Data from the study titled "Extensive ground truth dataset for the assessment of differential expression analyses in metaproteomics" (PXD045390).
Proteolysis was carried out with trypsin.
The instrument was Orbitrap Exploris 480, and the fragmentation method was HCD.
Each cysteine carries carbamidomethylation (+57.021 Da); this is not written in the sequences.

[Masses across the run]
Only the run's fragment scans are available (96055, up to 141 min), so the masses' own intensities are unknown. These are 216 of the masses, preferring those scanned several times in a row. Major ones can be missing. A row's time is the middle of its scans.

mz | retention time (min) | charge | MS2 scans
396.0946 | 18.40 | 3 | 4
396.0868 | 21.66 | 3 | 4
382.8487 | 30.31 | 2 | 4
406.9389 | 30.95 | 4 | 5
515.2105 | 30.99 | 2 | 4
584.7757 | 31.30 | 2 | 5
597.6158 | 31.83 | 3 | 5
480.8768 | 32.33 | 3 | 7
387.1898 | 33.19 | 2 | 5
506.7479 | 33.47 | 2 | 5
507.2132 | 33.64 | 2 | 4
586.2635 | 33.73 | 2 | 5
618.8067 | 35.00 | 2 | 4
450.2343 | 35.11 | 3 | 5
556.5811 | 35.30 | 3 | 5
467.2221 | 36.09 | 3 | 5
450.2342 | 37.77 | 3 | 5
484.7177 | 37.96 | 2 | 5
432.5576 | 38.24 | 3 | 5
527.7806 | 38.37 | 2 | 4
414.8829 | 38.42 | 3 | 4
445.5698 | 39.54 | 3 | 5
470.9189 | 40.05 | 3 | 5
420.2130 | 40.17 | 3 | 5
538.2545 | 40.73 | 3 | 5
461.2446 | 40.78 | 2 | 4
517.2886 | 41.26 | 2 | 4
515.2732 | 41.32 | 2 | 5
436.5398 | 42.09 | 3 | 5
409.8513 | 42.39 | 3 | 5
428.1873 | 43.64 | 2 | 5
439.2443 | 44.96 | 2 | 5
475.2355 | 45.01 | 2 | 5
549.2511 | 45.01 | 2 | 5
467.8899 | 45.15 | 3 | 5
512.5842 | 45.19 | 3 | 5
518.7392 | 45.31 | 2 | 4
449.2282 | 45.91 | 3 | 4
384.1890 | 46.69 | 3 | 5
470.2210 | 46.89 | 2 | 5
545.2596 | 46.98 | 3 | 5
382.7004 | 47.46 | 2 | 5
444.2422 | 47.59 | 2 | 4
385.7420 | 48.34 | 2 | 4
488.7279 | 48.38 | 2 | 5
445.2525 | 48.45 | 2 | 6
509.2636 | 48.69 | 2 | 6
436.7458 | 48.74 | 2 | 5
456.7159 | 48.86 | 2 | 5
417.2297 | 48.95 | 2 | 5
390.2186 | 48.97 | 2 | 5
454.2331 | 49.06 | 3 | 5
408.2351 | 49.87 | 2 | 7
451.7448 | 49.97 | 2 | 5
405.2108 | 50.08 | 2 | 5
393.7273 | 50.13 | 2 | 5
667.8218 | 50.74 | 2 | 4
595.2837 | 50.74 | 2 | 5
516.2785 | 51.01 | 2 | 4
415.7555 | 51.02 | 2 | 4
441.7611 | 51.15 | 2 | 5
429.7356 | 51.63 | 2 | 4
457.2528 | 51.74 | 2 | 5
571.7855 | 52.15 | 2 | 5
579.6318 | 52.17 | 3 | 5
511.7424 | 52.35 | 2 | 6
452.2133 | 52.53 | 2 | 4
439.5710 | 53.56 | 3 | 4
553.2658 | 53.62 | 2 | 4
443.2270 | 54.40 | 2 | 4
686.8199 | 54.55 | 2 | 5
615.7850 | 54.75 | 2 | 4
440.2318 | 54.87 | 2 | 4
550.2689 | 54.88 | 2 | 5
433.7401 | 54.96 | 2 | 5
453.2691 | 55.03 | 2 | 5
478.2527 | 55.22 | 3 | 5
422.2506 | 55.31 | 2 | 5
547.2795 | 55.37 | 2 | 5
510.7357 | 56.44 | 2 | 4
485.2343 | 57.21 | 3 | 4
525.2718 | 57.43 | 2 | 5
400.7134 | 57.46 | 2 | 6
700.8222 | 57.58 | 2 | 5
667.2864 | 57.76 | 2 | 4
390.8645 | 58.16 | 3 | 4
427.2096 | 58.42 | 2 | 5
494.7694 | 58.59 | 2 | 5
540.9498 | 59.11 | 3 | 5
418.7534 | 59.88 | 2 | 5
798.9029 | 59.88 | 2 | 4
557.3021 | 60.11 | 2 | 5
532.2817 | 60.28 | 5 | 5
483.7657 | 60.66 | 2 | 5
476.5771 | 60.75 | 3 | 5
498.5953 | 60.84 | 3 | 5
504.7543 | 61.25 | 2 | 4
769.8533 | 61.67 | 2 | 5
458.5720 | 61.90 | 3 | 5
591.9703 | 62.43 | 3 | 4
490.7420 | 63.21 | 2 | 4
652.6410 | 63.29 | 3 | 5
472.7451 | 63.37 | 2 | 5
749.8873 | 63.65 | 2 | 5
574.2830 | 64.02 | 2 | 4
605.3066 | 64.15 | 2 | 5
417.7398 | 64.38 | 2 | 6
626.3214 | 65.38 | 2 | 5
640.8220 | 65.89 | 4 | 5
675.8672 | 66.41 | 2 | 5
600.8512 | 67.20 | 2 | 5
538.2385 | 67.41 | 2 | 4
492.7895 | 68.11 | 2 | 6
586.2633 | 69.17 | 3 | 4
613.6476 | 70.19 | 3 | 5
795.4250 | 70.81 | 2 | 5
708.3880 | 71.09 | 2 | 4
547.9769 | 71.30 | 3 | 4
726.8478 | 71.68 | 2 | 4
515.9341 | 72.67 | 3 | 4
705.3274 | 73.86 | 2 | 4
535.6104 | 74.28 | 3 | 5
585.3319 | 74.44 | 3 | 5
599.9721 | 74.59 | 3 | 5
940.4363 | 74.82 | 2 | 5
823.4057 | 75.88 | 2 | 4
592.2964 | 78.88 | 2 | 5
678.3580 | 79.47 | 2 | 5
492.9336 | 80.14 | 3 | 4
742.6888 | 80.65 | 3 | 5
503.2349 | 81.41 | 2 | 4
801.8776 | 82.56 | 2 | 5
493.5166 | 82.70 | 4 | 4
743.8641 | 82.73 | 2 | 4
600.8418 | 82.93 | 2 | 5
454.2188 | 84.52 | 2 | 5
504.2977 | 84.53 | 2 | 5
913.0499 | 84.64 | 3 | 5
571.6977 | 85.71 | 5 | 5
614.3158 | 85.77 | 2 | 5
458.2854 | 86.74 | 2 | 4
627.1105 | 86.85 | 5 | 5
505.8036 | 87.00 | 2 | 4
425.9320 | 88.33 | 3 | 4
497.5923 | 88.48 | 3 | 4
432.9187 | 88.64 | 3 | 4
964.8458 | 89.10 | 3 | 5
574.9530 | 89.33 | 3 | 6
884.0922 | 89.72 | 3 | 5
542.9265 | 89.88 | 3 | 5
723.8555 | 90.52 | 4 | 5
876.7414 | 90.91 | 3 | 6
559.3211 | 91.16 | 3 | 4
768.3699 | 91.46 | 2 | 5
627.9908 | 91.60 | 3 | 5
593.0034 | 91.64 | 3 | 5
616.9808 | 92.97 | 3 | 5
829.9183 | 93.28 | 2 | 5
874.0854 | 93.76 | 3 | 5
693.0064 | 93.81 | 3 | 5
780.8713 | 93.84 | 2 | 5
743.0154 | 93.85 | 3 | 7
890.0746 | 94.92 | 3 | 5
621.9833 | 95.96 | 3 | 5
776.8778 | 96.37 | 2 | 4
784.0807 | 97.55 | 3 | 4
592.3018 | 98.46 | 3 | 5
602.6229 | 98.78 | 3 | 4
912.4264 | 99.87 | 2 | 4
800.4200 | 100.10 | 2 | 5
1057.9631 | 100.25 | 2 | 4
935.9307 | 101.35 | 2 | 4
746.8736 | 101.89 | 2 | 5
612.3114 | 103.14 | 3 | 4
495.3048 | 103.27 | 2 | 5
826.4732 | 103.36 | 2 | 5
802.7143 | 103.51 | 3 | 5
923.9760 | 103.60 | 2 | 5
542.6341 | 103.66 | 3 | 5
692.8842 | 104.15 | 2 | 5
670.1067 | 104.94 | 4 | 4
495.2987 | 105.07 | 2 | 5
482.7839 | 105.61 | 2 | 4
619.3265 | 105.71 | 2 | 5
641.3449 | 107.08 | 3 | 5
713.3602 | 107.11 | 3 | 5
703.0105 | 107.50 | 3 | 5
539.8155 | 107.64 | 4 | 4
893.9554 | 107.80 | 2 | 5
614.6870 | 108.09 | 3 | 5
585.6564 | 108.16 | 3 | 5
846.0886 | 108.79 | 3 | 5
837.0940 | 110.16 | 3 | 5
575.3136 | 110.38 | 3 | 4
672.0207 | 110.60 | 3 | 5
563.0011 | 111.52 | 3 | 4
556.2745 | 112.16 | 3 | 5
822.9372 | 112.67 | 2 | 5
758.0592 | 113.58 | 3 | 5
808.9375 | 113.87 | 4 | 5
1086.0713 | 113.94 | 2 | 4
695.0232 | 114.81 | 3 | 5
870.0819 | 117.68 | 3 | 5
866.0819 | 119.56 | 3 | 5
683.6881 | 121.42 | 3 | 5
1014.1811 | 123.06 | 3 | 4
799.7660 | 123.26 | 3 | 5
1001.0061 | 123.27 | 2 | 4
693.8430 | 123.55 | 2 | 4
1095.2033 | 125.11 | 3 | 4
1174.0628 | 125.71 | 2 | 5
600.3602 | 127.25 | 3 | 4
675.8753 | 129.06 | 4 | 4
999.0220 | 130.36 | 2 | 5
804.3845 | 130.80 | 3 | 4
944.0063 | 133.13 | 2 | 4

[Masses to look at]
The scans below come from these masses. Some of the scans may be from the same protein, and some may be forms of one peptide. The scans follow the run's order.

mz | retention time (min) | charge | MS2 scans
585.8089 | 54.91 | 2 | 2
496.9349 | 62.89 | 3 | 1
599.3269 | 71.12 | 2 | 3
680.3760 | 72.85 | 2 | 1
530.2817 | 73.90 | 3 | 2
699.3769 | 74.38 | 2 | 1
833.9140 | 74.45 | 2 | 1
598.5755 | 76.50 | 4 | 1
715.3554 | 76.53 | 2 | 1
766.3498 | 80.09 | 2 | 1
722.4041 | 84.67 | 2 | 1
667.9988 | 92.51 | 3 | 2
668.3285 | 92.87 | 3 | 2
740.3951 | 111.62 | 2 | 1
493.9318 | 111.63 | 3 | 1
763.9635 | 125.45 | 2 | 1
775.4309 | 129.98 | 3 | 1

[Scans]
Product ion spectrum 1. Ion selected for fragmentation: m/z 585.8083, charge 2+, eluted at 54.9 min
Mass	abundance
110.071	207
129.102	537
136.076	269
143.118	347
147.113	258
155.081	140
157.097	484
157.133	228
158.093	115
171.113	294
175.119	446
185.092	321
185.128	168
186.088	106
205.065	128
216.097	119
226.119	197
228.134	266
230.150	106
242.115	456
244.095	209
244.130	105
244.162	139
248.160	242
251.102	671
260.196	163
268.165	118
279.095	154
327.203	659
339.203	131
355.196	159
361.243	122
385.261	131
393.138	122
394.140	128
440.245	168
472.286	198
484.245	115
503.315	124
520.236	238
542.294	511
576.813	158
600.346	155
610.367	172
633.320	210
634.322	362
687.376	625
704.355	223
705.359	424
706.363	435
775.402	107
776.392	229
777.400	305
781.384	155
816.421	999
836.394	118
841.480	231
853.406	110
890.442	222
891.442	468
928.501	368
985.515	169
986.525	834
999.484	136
Sequence: SPGLESQSPIR
How sure: confident
Peak assignments:
ion	m/z
y7	816.421
y9	986.525
a4	327.203
y6	687.376
y10(2+)	542.294
a2	157.097
b3	242.115
y1	175.119
b2	185.092
y4	472.286
b4	355.196
y5	600.346
y3	385.261
int. PGL	268.165
y1-NH3	158.093
b5	484.245
Probably mixed in: DYNAALSEER (2+, m/z 584.27): b2 279.095, b3 393.138, y4 520.236, y5 633.320, y6 704.355

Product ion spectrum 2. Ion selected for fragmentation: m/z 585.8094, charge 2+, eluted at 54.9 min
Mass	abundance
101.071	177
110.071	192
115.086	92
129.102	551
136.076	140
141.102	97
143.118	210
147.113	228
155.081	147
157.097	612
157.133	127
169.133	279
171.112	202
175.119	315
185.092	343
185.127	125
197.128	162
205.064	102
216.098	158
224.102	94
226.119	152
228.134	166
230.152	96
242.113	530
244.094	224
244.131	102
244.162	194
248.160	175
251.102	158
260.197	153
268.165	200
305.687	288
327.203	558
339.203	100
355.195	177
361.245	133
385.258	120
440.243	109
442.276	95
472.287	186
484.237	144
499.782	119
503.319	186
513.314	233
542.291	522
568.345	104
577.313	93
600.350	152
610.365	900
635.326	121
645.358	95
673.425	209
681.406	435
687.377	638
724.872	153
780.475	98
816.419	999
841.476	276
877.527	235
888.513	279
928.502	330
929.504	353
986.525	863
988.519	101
Same precursor as scan 1 and at about the same time. Recurring here: that scan's y1, y3, y4, y5, y6, y7, y9 and y10(2+).
Sequence: SPGLESQSPIR
How sure: confident
Peak assignments:
ion	m/z
y7	816.419
y9	986.525
y6	687.377
a2	157.097
a4	327.203
b3	242.113
y10(2+)	542.291
y8	929.504
b2	185.092
y1	175.119
int. PGL	268.165
y4	472.287
b4	355.195
imm Q	101.071
y5	600.350
b5	484.237
y3	385.258
b3-H2O	224.102
Probably mixed in: RPM(ox)RPEDEKPITPVAPAAPVR (4+, m/z 586.57): y4 442.276, y5 513.314, y6 610.365, y7 681.406, y8 780.475, y9 877.527

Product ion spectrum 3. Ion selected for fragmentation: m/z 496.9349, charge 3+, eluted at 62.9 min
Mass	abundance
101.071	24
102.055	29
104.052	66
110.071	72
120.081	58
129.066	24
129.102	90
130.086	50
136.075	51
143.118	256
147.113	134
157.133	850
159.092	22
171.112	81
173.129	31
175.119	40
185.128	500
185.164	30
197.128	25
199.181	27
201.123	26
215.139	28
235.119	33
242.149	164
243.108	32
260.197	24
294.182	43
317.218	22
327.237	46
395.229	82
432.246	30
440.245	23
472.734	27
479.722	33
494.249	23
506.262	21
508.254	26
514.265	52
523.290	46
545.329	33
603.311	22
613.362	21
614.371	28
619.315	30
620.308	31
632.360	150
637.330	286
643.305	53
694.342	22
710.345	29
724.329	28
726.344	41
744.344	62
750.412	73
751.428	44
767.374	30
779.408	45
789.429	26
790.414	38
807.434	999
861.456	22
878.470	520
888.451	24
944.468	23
Sequence: KAQADETLSLDGIK
How sure: probable
Peak assignments:
ion	m/z
y6	632.360
y1	147.113
y1-H2O	129.102
b7	744.344
b6	643.305
b5	514.265
y1-NH3	130.086
b7-H2O	726.344
y5	545.329
y4	432.246
imm E	102.055
b9(2+)	472.734
imm Q	101.071
y2	260.197
b9	944.468
y3	317.218
Probably mixed in: LAGLNQTFK (2+, m/z 496.28): b2 185.128, b3 242.149, y2 294.182, y3 395.229, y4 523.290, y5 637.330, y6 750.412, y7 807.434, y8 878.470

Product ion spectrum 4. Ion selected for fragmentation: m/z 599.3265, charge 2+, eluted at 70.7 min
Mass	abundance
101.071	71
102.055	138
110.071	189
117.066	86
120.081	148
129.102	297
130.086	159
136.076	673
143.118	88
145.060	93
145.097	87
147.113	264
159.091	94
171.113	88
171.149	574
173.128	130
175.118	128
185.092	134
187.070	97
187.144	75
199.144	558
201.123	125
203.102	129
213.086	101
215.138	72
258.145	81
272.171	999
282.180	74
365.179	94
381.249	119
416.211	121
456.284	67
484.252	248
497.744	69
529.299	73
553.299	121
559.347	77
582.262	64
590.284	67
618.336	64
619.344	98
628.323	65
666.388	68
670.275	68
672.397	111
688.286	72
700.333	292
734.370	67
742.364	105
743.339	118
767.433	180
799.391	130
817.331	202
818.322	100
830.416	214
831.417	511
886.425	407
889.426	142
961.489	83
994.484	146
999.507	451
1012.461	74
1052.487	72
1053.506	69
Sequence: VVISVTDPDPR
How sure: confident
Peak assignments:
ion	m/z
y2	272.171
a2	171.149
b2	199.144
y9	999.507
y8	886.425
y4	484.252
y7	799.391
y1	175.118
b4-H2O	381.249
Probably mixed in: ETDRADEPLTIYAATK (3+, m/z 598.64): y1 147.113, y5 553.299, b6 688.286, y7 767.433, b7 817.331

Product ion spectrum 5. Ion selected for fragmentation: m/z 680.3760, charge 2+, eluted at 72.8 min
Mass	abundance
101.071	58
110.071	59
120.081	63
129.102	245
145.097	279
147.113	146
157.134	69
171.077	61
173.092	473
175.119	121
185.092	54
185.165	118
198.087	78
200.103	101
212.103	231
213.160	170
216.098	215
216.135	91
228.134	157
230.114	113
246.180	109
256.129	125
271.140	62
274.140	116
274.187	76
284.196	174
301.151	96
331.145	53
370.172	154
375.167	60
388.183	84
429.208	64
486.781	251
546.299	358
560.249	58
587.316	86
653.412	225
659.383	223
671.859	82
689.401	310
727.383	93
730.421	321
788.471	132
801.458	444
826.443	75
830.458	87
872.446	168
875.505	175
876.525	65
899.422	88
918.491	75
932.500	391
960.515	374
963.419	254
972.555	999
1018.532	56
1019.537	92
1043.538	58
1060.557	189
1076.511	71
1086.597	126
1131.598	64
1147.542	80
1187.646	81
Sequence: TATNPSVGCLIVK
How sure: probable
Peak assignments:
ion	m/z
y9	972.555
b2	173.092
y6	689.401
a2	145.097
y9(2+)	486.781
y1-H2O	129.102
y8	875.505
b4-H2O	370.172
y1	147.113
y7	788.471
y10	1086.597
b3-H2O	256.129
b3	274.140
y2	246.180
b4	388.183
precursor-NH3(2+)	671.859
y11	1187.646
int. GCL	331.145

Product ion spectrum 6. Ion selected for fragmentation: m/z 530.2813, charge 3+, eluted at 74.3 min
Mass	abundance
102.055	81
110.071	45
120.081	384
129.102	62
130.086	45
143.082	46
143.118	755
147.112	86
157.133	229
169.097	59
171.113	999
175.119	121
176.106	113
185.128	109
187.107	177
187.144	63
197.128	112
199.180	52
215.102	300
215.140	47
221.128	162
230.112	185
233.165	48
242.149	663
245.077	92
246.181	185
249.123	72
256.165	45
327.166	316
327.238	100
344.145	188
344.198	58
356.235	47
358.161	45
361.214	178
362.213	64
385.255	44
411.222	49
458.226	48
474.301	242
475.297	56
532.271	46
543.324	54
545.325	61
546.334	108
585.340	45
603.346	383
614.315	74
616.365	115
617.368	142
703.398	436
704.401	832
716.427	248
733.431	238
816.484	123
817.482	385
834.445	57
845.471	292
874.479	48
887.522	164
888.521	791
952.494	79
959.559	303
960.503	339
Sequence: FTLFQTGNHGTPIR
How sure: probable
Peak assignments:
ion	m/z
imm F	120.081
a2	221.128
y1	175.119
y9	952.494
y11(2+)	614.315
b2	249.123
b3-H2O	344.198
y5	543.324
y10-NH3(2+)	532.271
imm H	110.071
y3	385.255
Probably mixed in: VAALSAAIDVK (2+, m/z 529.32): y1 147.112, b2 171.113, b3 242.149, y2 246.181, y5 545.325, y6 616.365, y7 703.398, y8 816.484, y9 887.522

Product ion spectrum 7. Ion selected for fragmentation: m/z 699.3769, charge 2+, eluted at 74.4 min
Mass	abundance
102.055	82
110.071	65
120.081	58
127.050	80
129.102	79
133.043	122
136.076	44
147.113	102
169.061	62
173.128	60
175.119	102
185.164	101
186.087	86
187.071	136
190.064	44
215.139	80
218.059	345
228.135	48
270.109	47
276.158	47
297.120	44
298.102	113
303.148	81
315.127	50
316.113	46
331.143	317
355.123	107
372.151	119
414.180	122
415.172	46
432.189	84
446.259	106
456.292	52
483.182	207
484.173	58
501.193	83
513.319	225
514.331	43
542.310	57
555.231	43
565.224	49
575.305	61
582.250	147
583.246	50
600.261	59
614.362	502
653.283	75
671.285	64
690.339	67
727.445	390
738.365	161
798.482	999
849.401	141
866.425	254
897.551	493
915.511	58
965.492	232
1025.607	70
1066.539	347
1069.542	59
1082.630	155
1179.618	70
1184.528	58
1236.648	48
Sequence: EGEGQVAITGPLAR
How sure: confident
Peak assignments:
ion	m/z
y8	798.482
y6	614.362
y9	897.551
y7	727.445
y5	513.319
b5-H2O	483.182
y11	1082.630
b6-H2O	582.250
b2	187.071
int. GEGQ	372.151
b3-H2O	298.102
b4-H2O	355.123
y1	175.119
int. GQ	186.087
b5	501.193
a1	102.055
int. IT	215.139
b7-H2O	653.283
y10	1025.607
b2-H2O	169.061
b6	600.261
y4	456.292
int. EGQ	315.127
int. QV	228.135
b3	316.113
int. EGQ-H2O	297.120
Probably mixed in: CGLTVQYEGLEK (2+, m/z 698.84): y1 147.113, b2 218.059, y2 276.158, b3 331.143, b4 432.189, y4 446.259, y5 575.305, y6 738.365, y7 866.425, y8 965.492, y9 1066.539, y10 1179.618, y11 1236.648

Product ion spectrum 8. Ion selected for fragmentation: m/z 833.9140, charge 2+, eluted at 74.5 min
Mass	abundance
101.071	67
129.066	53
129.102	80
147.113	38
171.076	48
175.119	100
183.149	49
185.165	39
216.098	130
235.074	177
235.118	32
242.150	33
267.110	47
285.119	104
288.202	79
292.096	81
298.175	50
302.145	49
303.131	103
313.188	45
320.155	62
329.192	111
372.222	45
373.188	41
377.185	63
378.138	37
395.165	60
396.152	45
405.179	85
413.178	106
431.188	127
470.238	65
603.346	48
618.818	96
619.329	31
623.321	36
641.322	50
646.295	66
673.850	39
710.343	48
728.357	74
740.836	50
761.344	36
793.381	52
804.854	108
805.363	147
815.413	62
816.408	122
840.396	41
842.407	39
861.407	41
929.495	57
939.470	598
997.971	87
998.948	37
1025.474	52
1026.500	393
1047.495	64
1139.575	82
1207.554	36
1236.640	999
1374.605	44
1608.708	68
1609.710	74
Sequence: GASSQPISPPVGEMPGR
How sure: confident
Peak assignments:
ion	m/z
y12	1236.640
y9	939.470
y10	1026.500
b3	216.098
b5	431.188
y3	329.192
b5-H2O	413.178
b4-H2O	285.119
b4	303.131
y1	175.119
y12(2+)	618.818
y11	1139.575
b8	728.357
a2	101.071
y6	646.295
y9(2+)	470.238
b2	129.066
b7	641.322
int. PIS	298.175
b8-H2O	710.343
y8	842.407
y13-H2O(2+)	673.850
b7-H2O	623.321
Probably mixed in: M(ox)SGLVCLLPHGYEGQGPEHSSAR (3+, m/z 833.39): b2 235.074, b3 292.096, b4 405.179, y8 840.396, y10 1025.474, y13 1374.605, y15 1608.708

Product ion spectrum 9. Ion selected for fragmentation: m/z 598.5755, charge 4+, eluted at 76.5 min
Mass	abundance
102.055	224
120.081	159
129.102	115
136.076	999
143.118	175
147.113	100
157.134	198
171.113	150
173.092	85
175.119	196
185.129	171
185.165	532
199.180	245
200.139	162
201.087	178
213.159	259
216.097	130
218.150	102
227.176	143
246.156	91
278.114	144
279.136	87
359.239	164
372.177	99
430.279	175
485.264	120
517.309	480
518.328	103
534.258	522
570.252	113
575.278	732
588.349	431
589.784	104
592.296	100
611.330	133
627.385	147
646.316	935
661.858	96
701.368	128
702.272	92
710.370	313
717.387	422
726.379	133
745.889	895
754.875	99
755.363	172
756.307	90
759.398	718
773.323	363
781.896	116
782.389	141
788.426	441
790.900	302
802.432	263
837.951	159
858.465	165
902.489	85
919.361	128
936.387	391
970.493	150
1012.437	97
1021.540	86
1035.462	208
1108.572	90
Sequence: AVTALSGRPHAETQALAEASALAR
How sure: confident
Peak assignments:
ion	m/z
b15(2+)	745.889
y5	517.309
y8	788.426
y6	588.349
y7	717.387
b14(2+)	710.370
b16(2+)	802.432
imm E	102.055
y1	175.119
y4	430.279
a2	143.118
y3	359.239
b17(2+)	837.951
b2	171.113
y14(2+)	701.368
y2	246.156
Probably mixed in: NLCEQGAYVLAGNADAK (3+, m/z 598.62): y1 147.113, y2 218.150, y6 575.278, y7 646.316, y8 759.398, b7 773.323, y9 858.465, b8 936.387, b9 1035.462

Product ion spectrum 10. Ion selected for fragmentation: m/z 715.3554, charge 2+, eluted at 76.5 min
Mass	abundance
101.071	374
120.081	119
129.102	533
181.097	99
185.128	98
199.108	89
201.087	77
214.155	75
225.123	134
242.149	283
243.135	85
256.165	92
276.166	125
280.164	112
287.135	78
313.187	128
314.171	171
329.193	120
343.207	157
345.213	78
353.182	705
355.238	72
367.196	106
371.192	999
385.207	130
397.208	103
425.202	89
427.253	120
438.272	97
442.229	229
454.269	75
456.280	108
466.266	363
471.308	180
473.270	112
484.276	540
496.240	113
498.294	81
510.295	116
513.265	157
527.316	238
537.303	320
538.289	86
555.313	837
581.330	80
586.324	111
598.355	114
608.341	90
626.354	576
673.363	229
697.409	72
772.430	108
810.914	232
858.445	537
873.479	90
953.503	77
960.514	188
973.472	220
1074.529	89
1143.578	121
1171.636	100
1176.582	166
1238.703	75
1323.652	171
Sequence: GGATGLDPSFGPPTR
How sure: probable
Peak assignments:
ion	m/z
y8	858.445
y9	973.472
y2	276.166
y11	1143.578
imm F	120.081
b4	287.135
Probably mixed in: KVIDAVEENKIPTVFSESTVSDKPAR (4+, m/z 715.64): y3 343.207, b4 456.280, b5 527.316, y6 673.363, y7 772.430, y8 873.479, y9 960.514, y11 1176.582, y12 1323.652

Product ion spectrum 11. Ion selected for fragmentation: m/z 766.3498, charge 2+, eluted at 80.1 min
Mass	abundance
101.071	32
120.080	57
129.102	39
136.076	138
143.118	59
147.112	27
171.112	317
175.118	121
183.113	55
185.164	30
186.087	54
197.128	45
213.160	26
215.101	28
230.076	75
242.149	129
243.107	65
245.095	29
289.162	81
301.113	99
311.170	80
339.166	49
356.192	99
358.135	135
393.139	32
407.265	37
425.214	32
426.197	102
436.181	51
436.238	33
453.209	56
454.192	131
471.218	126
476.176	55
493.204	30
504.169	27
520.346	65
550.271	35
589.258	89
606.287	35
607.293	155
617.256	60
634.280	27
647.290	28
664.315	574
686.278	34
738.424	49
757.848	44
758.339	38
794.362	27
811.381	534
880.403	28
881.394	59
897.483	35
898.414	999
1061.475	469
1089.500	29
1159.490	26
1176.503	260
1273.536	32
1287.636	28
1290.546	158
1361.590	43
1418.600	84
Sequence: LGANDYSFGGNFNR
How sure: confident
Peak assignments:
ion	m/z
y8	898.414
y6	664.315
y7	811.381
y9	1061.475
b2	171.112
y10	1176.503
y11	1290.546
y5	607.293
imm Y	136.076
int. GAND	358.135
b5-NH3	454.192
b3	242.149
b5	471.218
y1	175.118
int. AND	301.113
b4	356.192
y13	1418.600
y2	289.162
int. ND	230.076
int. GAN	243.107
b6-NH3	617.256
y8-NH3	881.394
a2	143.118
imm F	120.080
b5-H2O	453.209
int. AN	186.087
b4-NH3	339.166
y12	1361.590
a6	606.287
y4	550.271
int. NDY	393.139
y6-NH3	647.290
y8-H2O	880.403
b6	634.280
y7-NH3	794.362

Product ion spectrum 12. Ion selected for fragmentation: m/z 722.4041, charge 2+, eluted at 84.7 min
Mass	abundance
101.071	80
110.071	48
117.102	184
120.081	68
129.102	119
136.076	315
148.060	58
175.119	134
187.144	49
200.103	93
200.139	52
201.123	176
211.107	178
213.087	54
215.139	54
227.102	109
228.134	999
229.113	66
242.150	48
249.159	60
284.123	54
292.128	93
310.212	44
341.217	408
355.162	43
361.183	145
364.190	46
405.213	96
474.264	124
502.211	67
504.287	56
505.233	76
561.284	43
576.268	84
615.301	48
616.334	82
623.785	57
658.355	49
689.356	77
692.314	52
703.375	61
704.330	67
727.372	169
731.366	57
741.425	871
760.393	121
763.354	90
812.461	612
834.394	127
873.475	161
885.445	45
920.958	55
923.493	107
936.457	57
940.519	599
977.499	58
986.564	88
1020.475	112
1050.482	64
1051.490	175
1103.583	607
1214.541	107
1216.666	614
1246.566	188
Sequence: VQLYQAPAVIGER
How sure: confident
Peak assignments:
ion	m/z
b2	228.134
y7	741.425
y11	1216.666
y8	812.461
y10	1103.583
y9	940.519
b3	341.217
imm Y	136.076
b2-NH3	211.107
y3	361.183
y1	175.119
y4	474.264
y9-NH3	923.493
int. QLY	405.213
int. YQ	292.128
imm Q	101.071
b6	703.375
a2	200.139
int. QL	242.150
Probably mixed in: AQPEWAAMSPMAR (2+, m/z 723.34): b2 200.103, y5 561.284, y7 763.354, y8 834.394, y9 1020.475, y11 1246.566

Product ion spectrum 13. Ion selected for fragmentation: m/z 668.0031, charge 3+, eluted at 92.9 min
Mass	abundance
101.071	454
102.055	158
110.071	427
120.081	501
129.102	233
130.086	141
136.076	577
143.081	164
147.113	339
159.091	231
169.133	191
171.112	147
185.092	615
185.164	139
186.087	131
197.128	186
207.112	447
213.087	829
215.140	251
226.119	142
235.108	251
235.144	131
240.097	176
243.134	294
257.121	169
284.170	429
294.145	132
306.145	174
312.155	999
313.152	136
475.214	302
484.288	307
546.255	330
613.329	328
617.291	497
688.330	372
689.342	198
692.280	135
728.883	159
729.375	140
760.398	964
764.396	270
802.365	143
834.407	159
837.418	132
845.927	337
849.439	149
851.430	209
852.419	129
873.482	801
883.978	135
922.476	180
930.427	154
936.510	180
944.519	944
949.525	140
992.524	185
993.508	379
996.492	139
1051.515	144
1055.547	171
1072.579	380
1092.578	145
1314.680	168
Sequence: DPVYAAANQQALFESLHK
How sure: probable
Peak assignments:
ion	m/z
b3	312.155
y6	760.398
y8	944.519
b2	213.087
y7	873.482
a2	185.092
imm Y	136.076
imm F	120.081
b6	617.291
imm Q	101.071
int. YA-CO	207.112
y2	284.170
imm H	110.071
y9	1072.579
b7	688.330
y1	147.113
y15(2+)	845.927
b5	546.255
y5	613.329
y4	484.288
b4	475.214
y14(2+)	764.396
int. YA	235.108
y1-H2O	129.102
int. PV-CO	169.133
int. PV	197.128
int. YAA	306.145
y9-NH3	1055.547
y11	1314.680
int. AA	143.081
y13(2+)	728.883
imm E	102.055
b9	930.427
b8	802.365
y1-NH3	130.086
b3-H2O	294.145
y15-NH3(2+)	837.418
int. AN	186.087

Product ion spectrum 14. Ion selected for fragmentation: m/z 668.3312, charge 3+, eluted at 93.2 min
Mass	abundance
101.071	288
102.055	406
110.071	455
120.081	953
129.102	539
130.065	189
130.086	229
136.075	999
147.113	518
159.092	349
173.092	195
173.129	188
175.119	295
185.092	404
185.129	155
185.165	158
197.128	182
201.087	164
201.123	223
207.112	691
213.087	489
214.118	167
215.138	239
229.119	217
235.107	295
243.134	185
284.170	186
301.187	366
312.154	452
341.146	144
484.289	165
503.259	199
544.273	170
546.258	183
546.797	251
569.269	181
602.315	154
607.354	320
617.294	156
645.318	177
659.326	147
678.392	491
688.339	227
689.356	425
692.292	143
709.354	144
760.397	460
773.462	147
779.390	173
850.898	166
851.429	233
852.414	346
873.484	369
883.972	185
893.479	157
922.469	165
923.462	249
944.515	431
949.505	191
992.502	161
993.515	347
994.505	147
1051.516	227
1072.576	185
Sequence: DPVYAAADQQALFESLHK
How sure: confident
Peak assignments:
ion	m/z
imm Y	136.075
imm F	120.081
y1-H2O	129.102
y1	147.113
b2	213.087
y6	760.397
imm H	110.071
b3	312.154
y8	944.515
imm E	102.055
a2	185.092
y7	873.484
imm Q	101.071
y1-NH3	130.086
b7	688.339
y2	284.170
y9	1072.576
b5	546.258
int. AAA	214.118
y4	484.289
b6	617.294

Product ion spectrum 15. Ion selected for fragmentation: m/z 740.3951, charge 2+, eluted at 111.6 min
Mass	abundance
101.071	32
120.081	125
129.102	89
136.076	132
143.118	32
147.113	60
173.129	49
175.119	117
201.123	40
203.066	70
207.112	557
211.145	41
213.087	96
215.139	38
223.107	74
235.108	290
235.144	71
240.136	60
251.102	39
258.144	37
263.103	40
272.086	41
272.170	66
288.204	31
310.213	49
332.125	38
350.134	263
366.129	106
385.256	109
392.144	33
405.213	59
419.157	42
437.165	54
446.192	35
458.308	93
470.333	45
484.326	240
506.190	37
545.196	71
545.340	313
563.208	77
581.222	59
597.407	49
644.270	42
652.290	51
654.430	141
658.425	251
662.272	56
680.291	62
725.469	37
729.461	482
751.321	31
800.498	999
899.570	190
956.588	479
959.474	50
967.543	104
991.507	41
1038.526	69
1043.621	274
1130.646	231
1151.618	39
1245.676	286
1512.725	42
Sequence: SFDSSGVAAISGLIR
How sure: confident
Peak assignments:
ion	m/z
y8	800.498
a2	207.112
y7	729.461
y10	956.588
y5	545.340
b2	235.108
y13	1245.676
y11	1043.621
b3	350.134
y6	658.425
y12	1130.646
y9	899.570
imm F	120.081
y1	175.119
y4	458.308
b6-H2O	563.208
int. DS	203.066
b7	680.291
int. ISG-H2O	240.136
b6	581.222
b7-H2O	662.272
b4	437.165
a7	652.290
int. IS-CO	173.129
b4-H2O	419.157
int. FD	263.103
int. IS	201.123
b3-H2O	332.125
b5-H2O	506.190
int. ISG	258.144
y2	288.204
b8	751.321

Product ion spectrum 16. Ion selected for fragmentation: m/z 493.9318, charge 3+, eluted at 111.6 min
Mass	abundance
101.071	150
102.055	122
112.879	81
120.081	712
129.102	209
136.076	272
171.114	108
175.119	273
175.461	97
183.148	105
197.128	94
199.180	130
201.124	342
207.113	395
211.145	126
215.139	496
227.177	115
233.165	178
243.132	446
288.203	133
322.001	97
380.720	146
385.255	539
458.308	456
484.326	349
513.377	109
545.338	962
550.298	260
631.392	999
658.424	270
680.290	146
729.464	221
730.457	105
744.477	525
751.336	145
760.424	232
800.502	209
Same neutral mass as scan 15, in a different charge state and at about the same time. Shared peaks include scan 15's b8, y1, y2, y4, y5, y6, y7 and y8.
Sequence: SFDSSGVAAISGLIR
How sure: confident
Peak assignments:
ion	m/z
y5	545.338
imm F	120.081
y4	458.308
a2	207.113
y1	175.119
y6	658.424
y7	729.464
y8	800.502
b7	680.290
b8	751.336
y2	288.203

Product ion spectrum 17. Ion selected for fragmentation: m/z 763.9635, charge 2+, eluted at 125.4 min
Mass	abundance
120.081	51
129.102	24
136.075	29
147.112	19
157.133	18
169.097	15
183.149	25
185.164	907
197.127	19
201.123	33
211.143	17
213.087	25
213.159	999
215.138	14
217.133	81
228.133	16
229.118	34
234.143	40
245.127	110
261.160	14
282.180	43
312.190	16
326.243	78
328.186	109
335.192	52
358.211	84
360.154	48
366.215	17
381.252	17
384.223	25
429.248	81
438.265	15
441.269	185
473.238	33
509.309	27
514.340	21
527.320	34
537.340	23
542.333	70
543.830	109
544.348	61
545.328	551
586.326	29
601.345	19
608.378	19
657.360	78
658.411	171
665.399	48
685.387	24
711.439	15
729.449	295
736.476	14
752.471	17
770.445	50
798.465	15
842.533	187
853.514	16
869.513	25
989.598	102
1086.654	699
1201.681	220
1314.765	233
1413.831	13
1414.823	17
Sequence: IVLDPFLALPLTSK
How sure: confident
Peak assignments:
ion	m/z
b2	213.159
a2	185.164
y10	1086.654
y5	545.328
y7	729.449
y12	1314.765
y11	1201.681
y8	842.533
b4	441.269
y6	658.411
int. PF	245.127
y10(2+)	543.830
int. VLD	328.186
y9	989.598
int. PFL	358.211
int. PFLA	429.248
int. PF-CO	217.133
b3	326.243
int. PFLAL	542.333
y3	335.192
imm F	120.081
int. DPF	360.154
int. ALP	282.180
y2	234.143
int. LD	229.118
y5-H2O	527.320
int. LDPF	473.238
int. LD-CO	201.123
b8	869.513
int. LP-CO	183.149
int. DP	213.087
b6	685.387
y1-H2O	129.102
int. LT-H2O	197.127
y11(2+)	601.345
y1	147.112
int. LP	211.143
y13 isotope	1414.823
int. PLT	312.190
y7-H2O	711.439
int. LT	215.138
int. FL	261.160
y13	1413.831

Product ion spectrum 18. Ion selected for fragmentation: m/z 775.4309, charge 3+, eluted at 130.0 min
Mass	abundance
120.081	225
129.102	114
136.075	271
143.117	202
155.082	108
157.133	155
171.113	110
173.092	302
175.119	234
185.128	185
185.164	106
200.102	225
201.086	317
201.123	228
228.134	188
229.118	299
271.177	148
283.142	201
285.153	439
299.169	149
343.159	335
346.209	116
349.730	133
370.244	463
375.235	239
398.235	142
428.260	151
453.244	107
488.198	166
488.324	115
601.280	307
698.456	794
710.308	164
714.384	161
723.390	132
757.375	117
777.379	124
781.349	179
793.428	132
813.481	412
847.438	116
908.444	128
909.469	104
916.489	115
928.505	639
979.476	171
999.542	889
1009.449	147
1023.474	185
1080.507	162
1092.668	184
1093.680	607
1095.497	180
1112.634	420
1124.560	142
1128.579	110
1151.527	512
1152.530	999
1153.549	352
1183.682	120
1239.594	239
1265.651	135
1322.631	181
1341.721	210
Sequence: AETDAILVGIGTAIADDPLLTVR
How sure: confident
Peak assignments:
ion	m/z
y9	999.542
y6	698.456
y8	928.505
y10	1112.634
y7	813.481
b2	201.086
b6	601.280
a2	173.092
y3	375.235
y1	175.119
y13	1341.721
int. GIG	228.134
b5	488.198
y7-H2O(2+)	398.235
y6(2+)	349.730
y11	1183.682
y4	488.324

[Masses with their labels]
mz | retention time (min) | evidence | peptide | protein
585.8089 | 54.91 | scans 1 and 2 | SPGLESQSPIR | ribG
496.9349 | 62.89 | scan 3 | KAQADETLSLDGIK | Alpha/beta hydrolase (Q1MGC1)
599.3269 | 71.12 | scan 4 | VVISVTDPDPR | ribG
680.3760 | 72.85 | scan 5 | TATNPSVGCLIVK | ribG
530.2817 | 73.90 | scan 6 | FTLFQTGNHGTPIR | Alpha/beta hydrolase (Q1MGC1)
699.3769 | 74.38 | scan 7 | EGEGQVAITGPLAR | ribG
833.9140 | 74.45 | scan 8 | GASSQPISPPVGEMPGR | ribG
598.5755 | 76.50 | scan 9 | AVTALSGRPHAETQALAEASALAR | ribG
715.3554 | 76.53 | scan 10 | GGATGLDPSFGPPTR | ribG
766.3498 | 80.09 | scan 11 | LGANDYSFGGNFNR | Alpha/beta hydrolase (Q1MGC1)
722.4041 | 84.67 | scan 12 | VQLYQAPAVIGER | ribG
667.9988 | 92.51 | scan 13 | DPVYAAANQQALFESLHK | Alpha/beta hydrolase (Q1MGC1)
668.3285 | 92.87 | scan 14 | DPVYAAADQQALFESLHK | Alpha/beta hydrolase (Q1MGC1) (or a close relative)
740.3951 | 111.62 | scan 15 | SFDSSGVAAISGLIR | Alpha/beta hydrolase (Q1MGC1)
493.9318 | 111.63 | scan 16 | SFDSSGVAAISGLIR | Alpha/beta hydrolase (Q1MGC1)
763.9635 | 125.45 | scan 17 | IVLDPFLALPLTSK | ribG
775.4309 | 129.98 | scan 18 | AETDAILVGIGTAIADDPLLTVR | ribG

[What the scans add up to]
- Scans 1, 2, 4, 5, 7, 8, 9, 10, 12, 17 and 18: 10 peptides of Riboflavin biosynthesis protein RibD (ribG, Q1MIU4, Rhizobium johnstonii). These scans cover residues 25-37, 45-68, 100-110, 168-181, 189-236, 274-288, 314-330 and 401-413 of its 448 residues.
- Scans 3, 6, 11, 13, 14, 15 and 16: 6 peptides of Alpha/beta hydrolase (RL2514, Q1MGC1, Rhizobium johnstonii). These scans cover residues 91-104, 132-145, 164-178, 248-265 and 272-285 of its 299 residues. 1 of the peptides could also come from a close relative.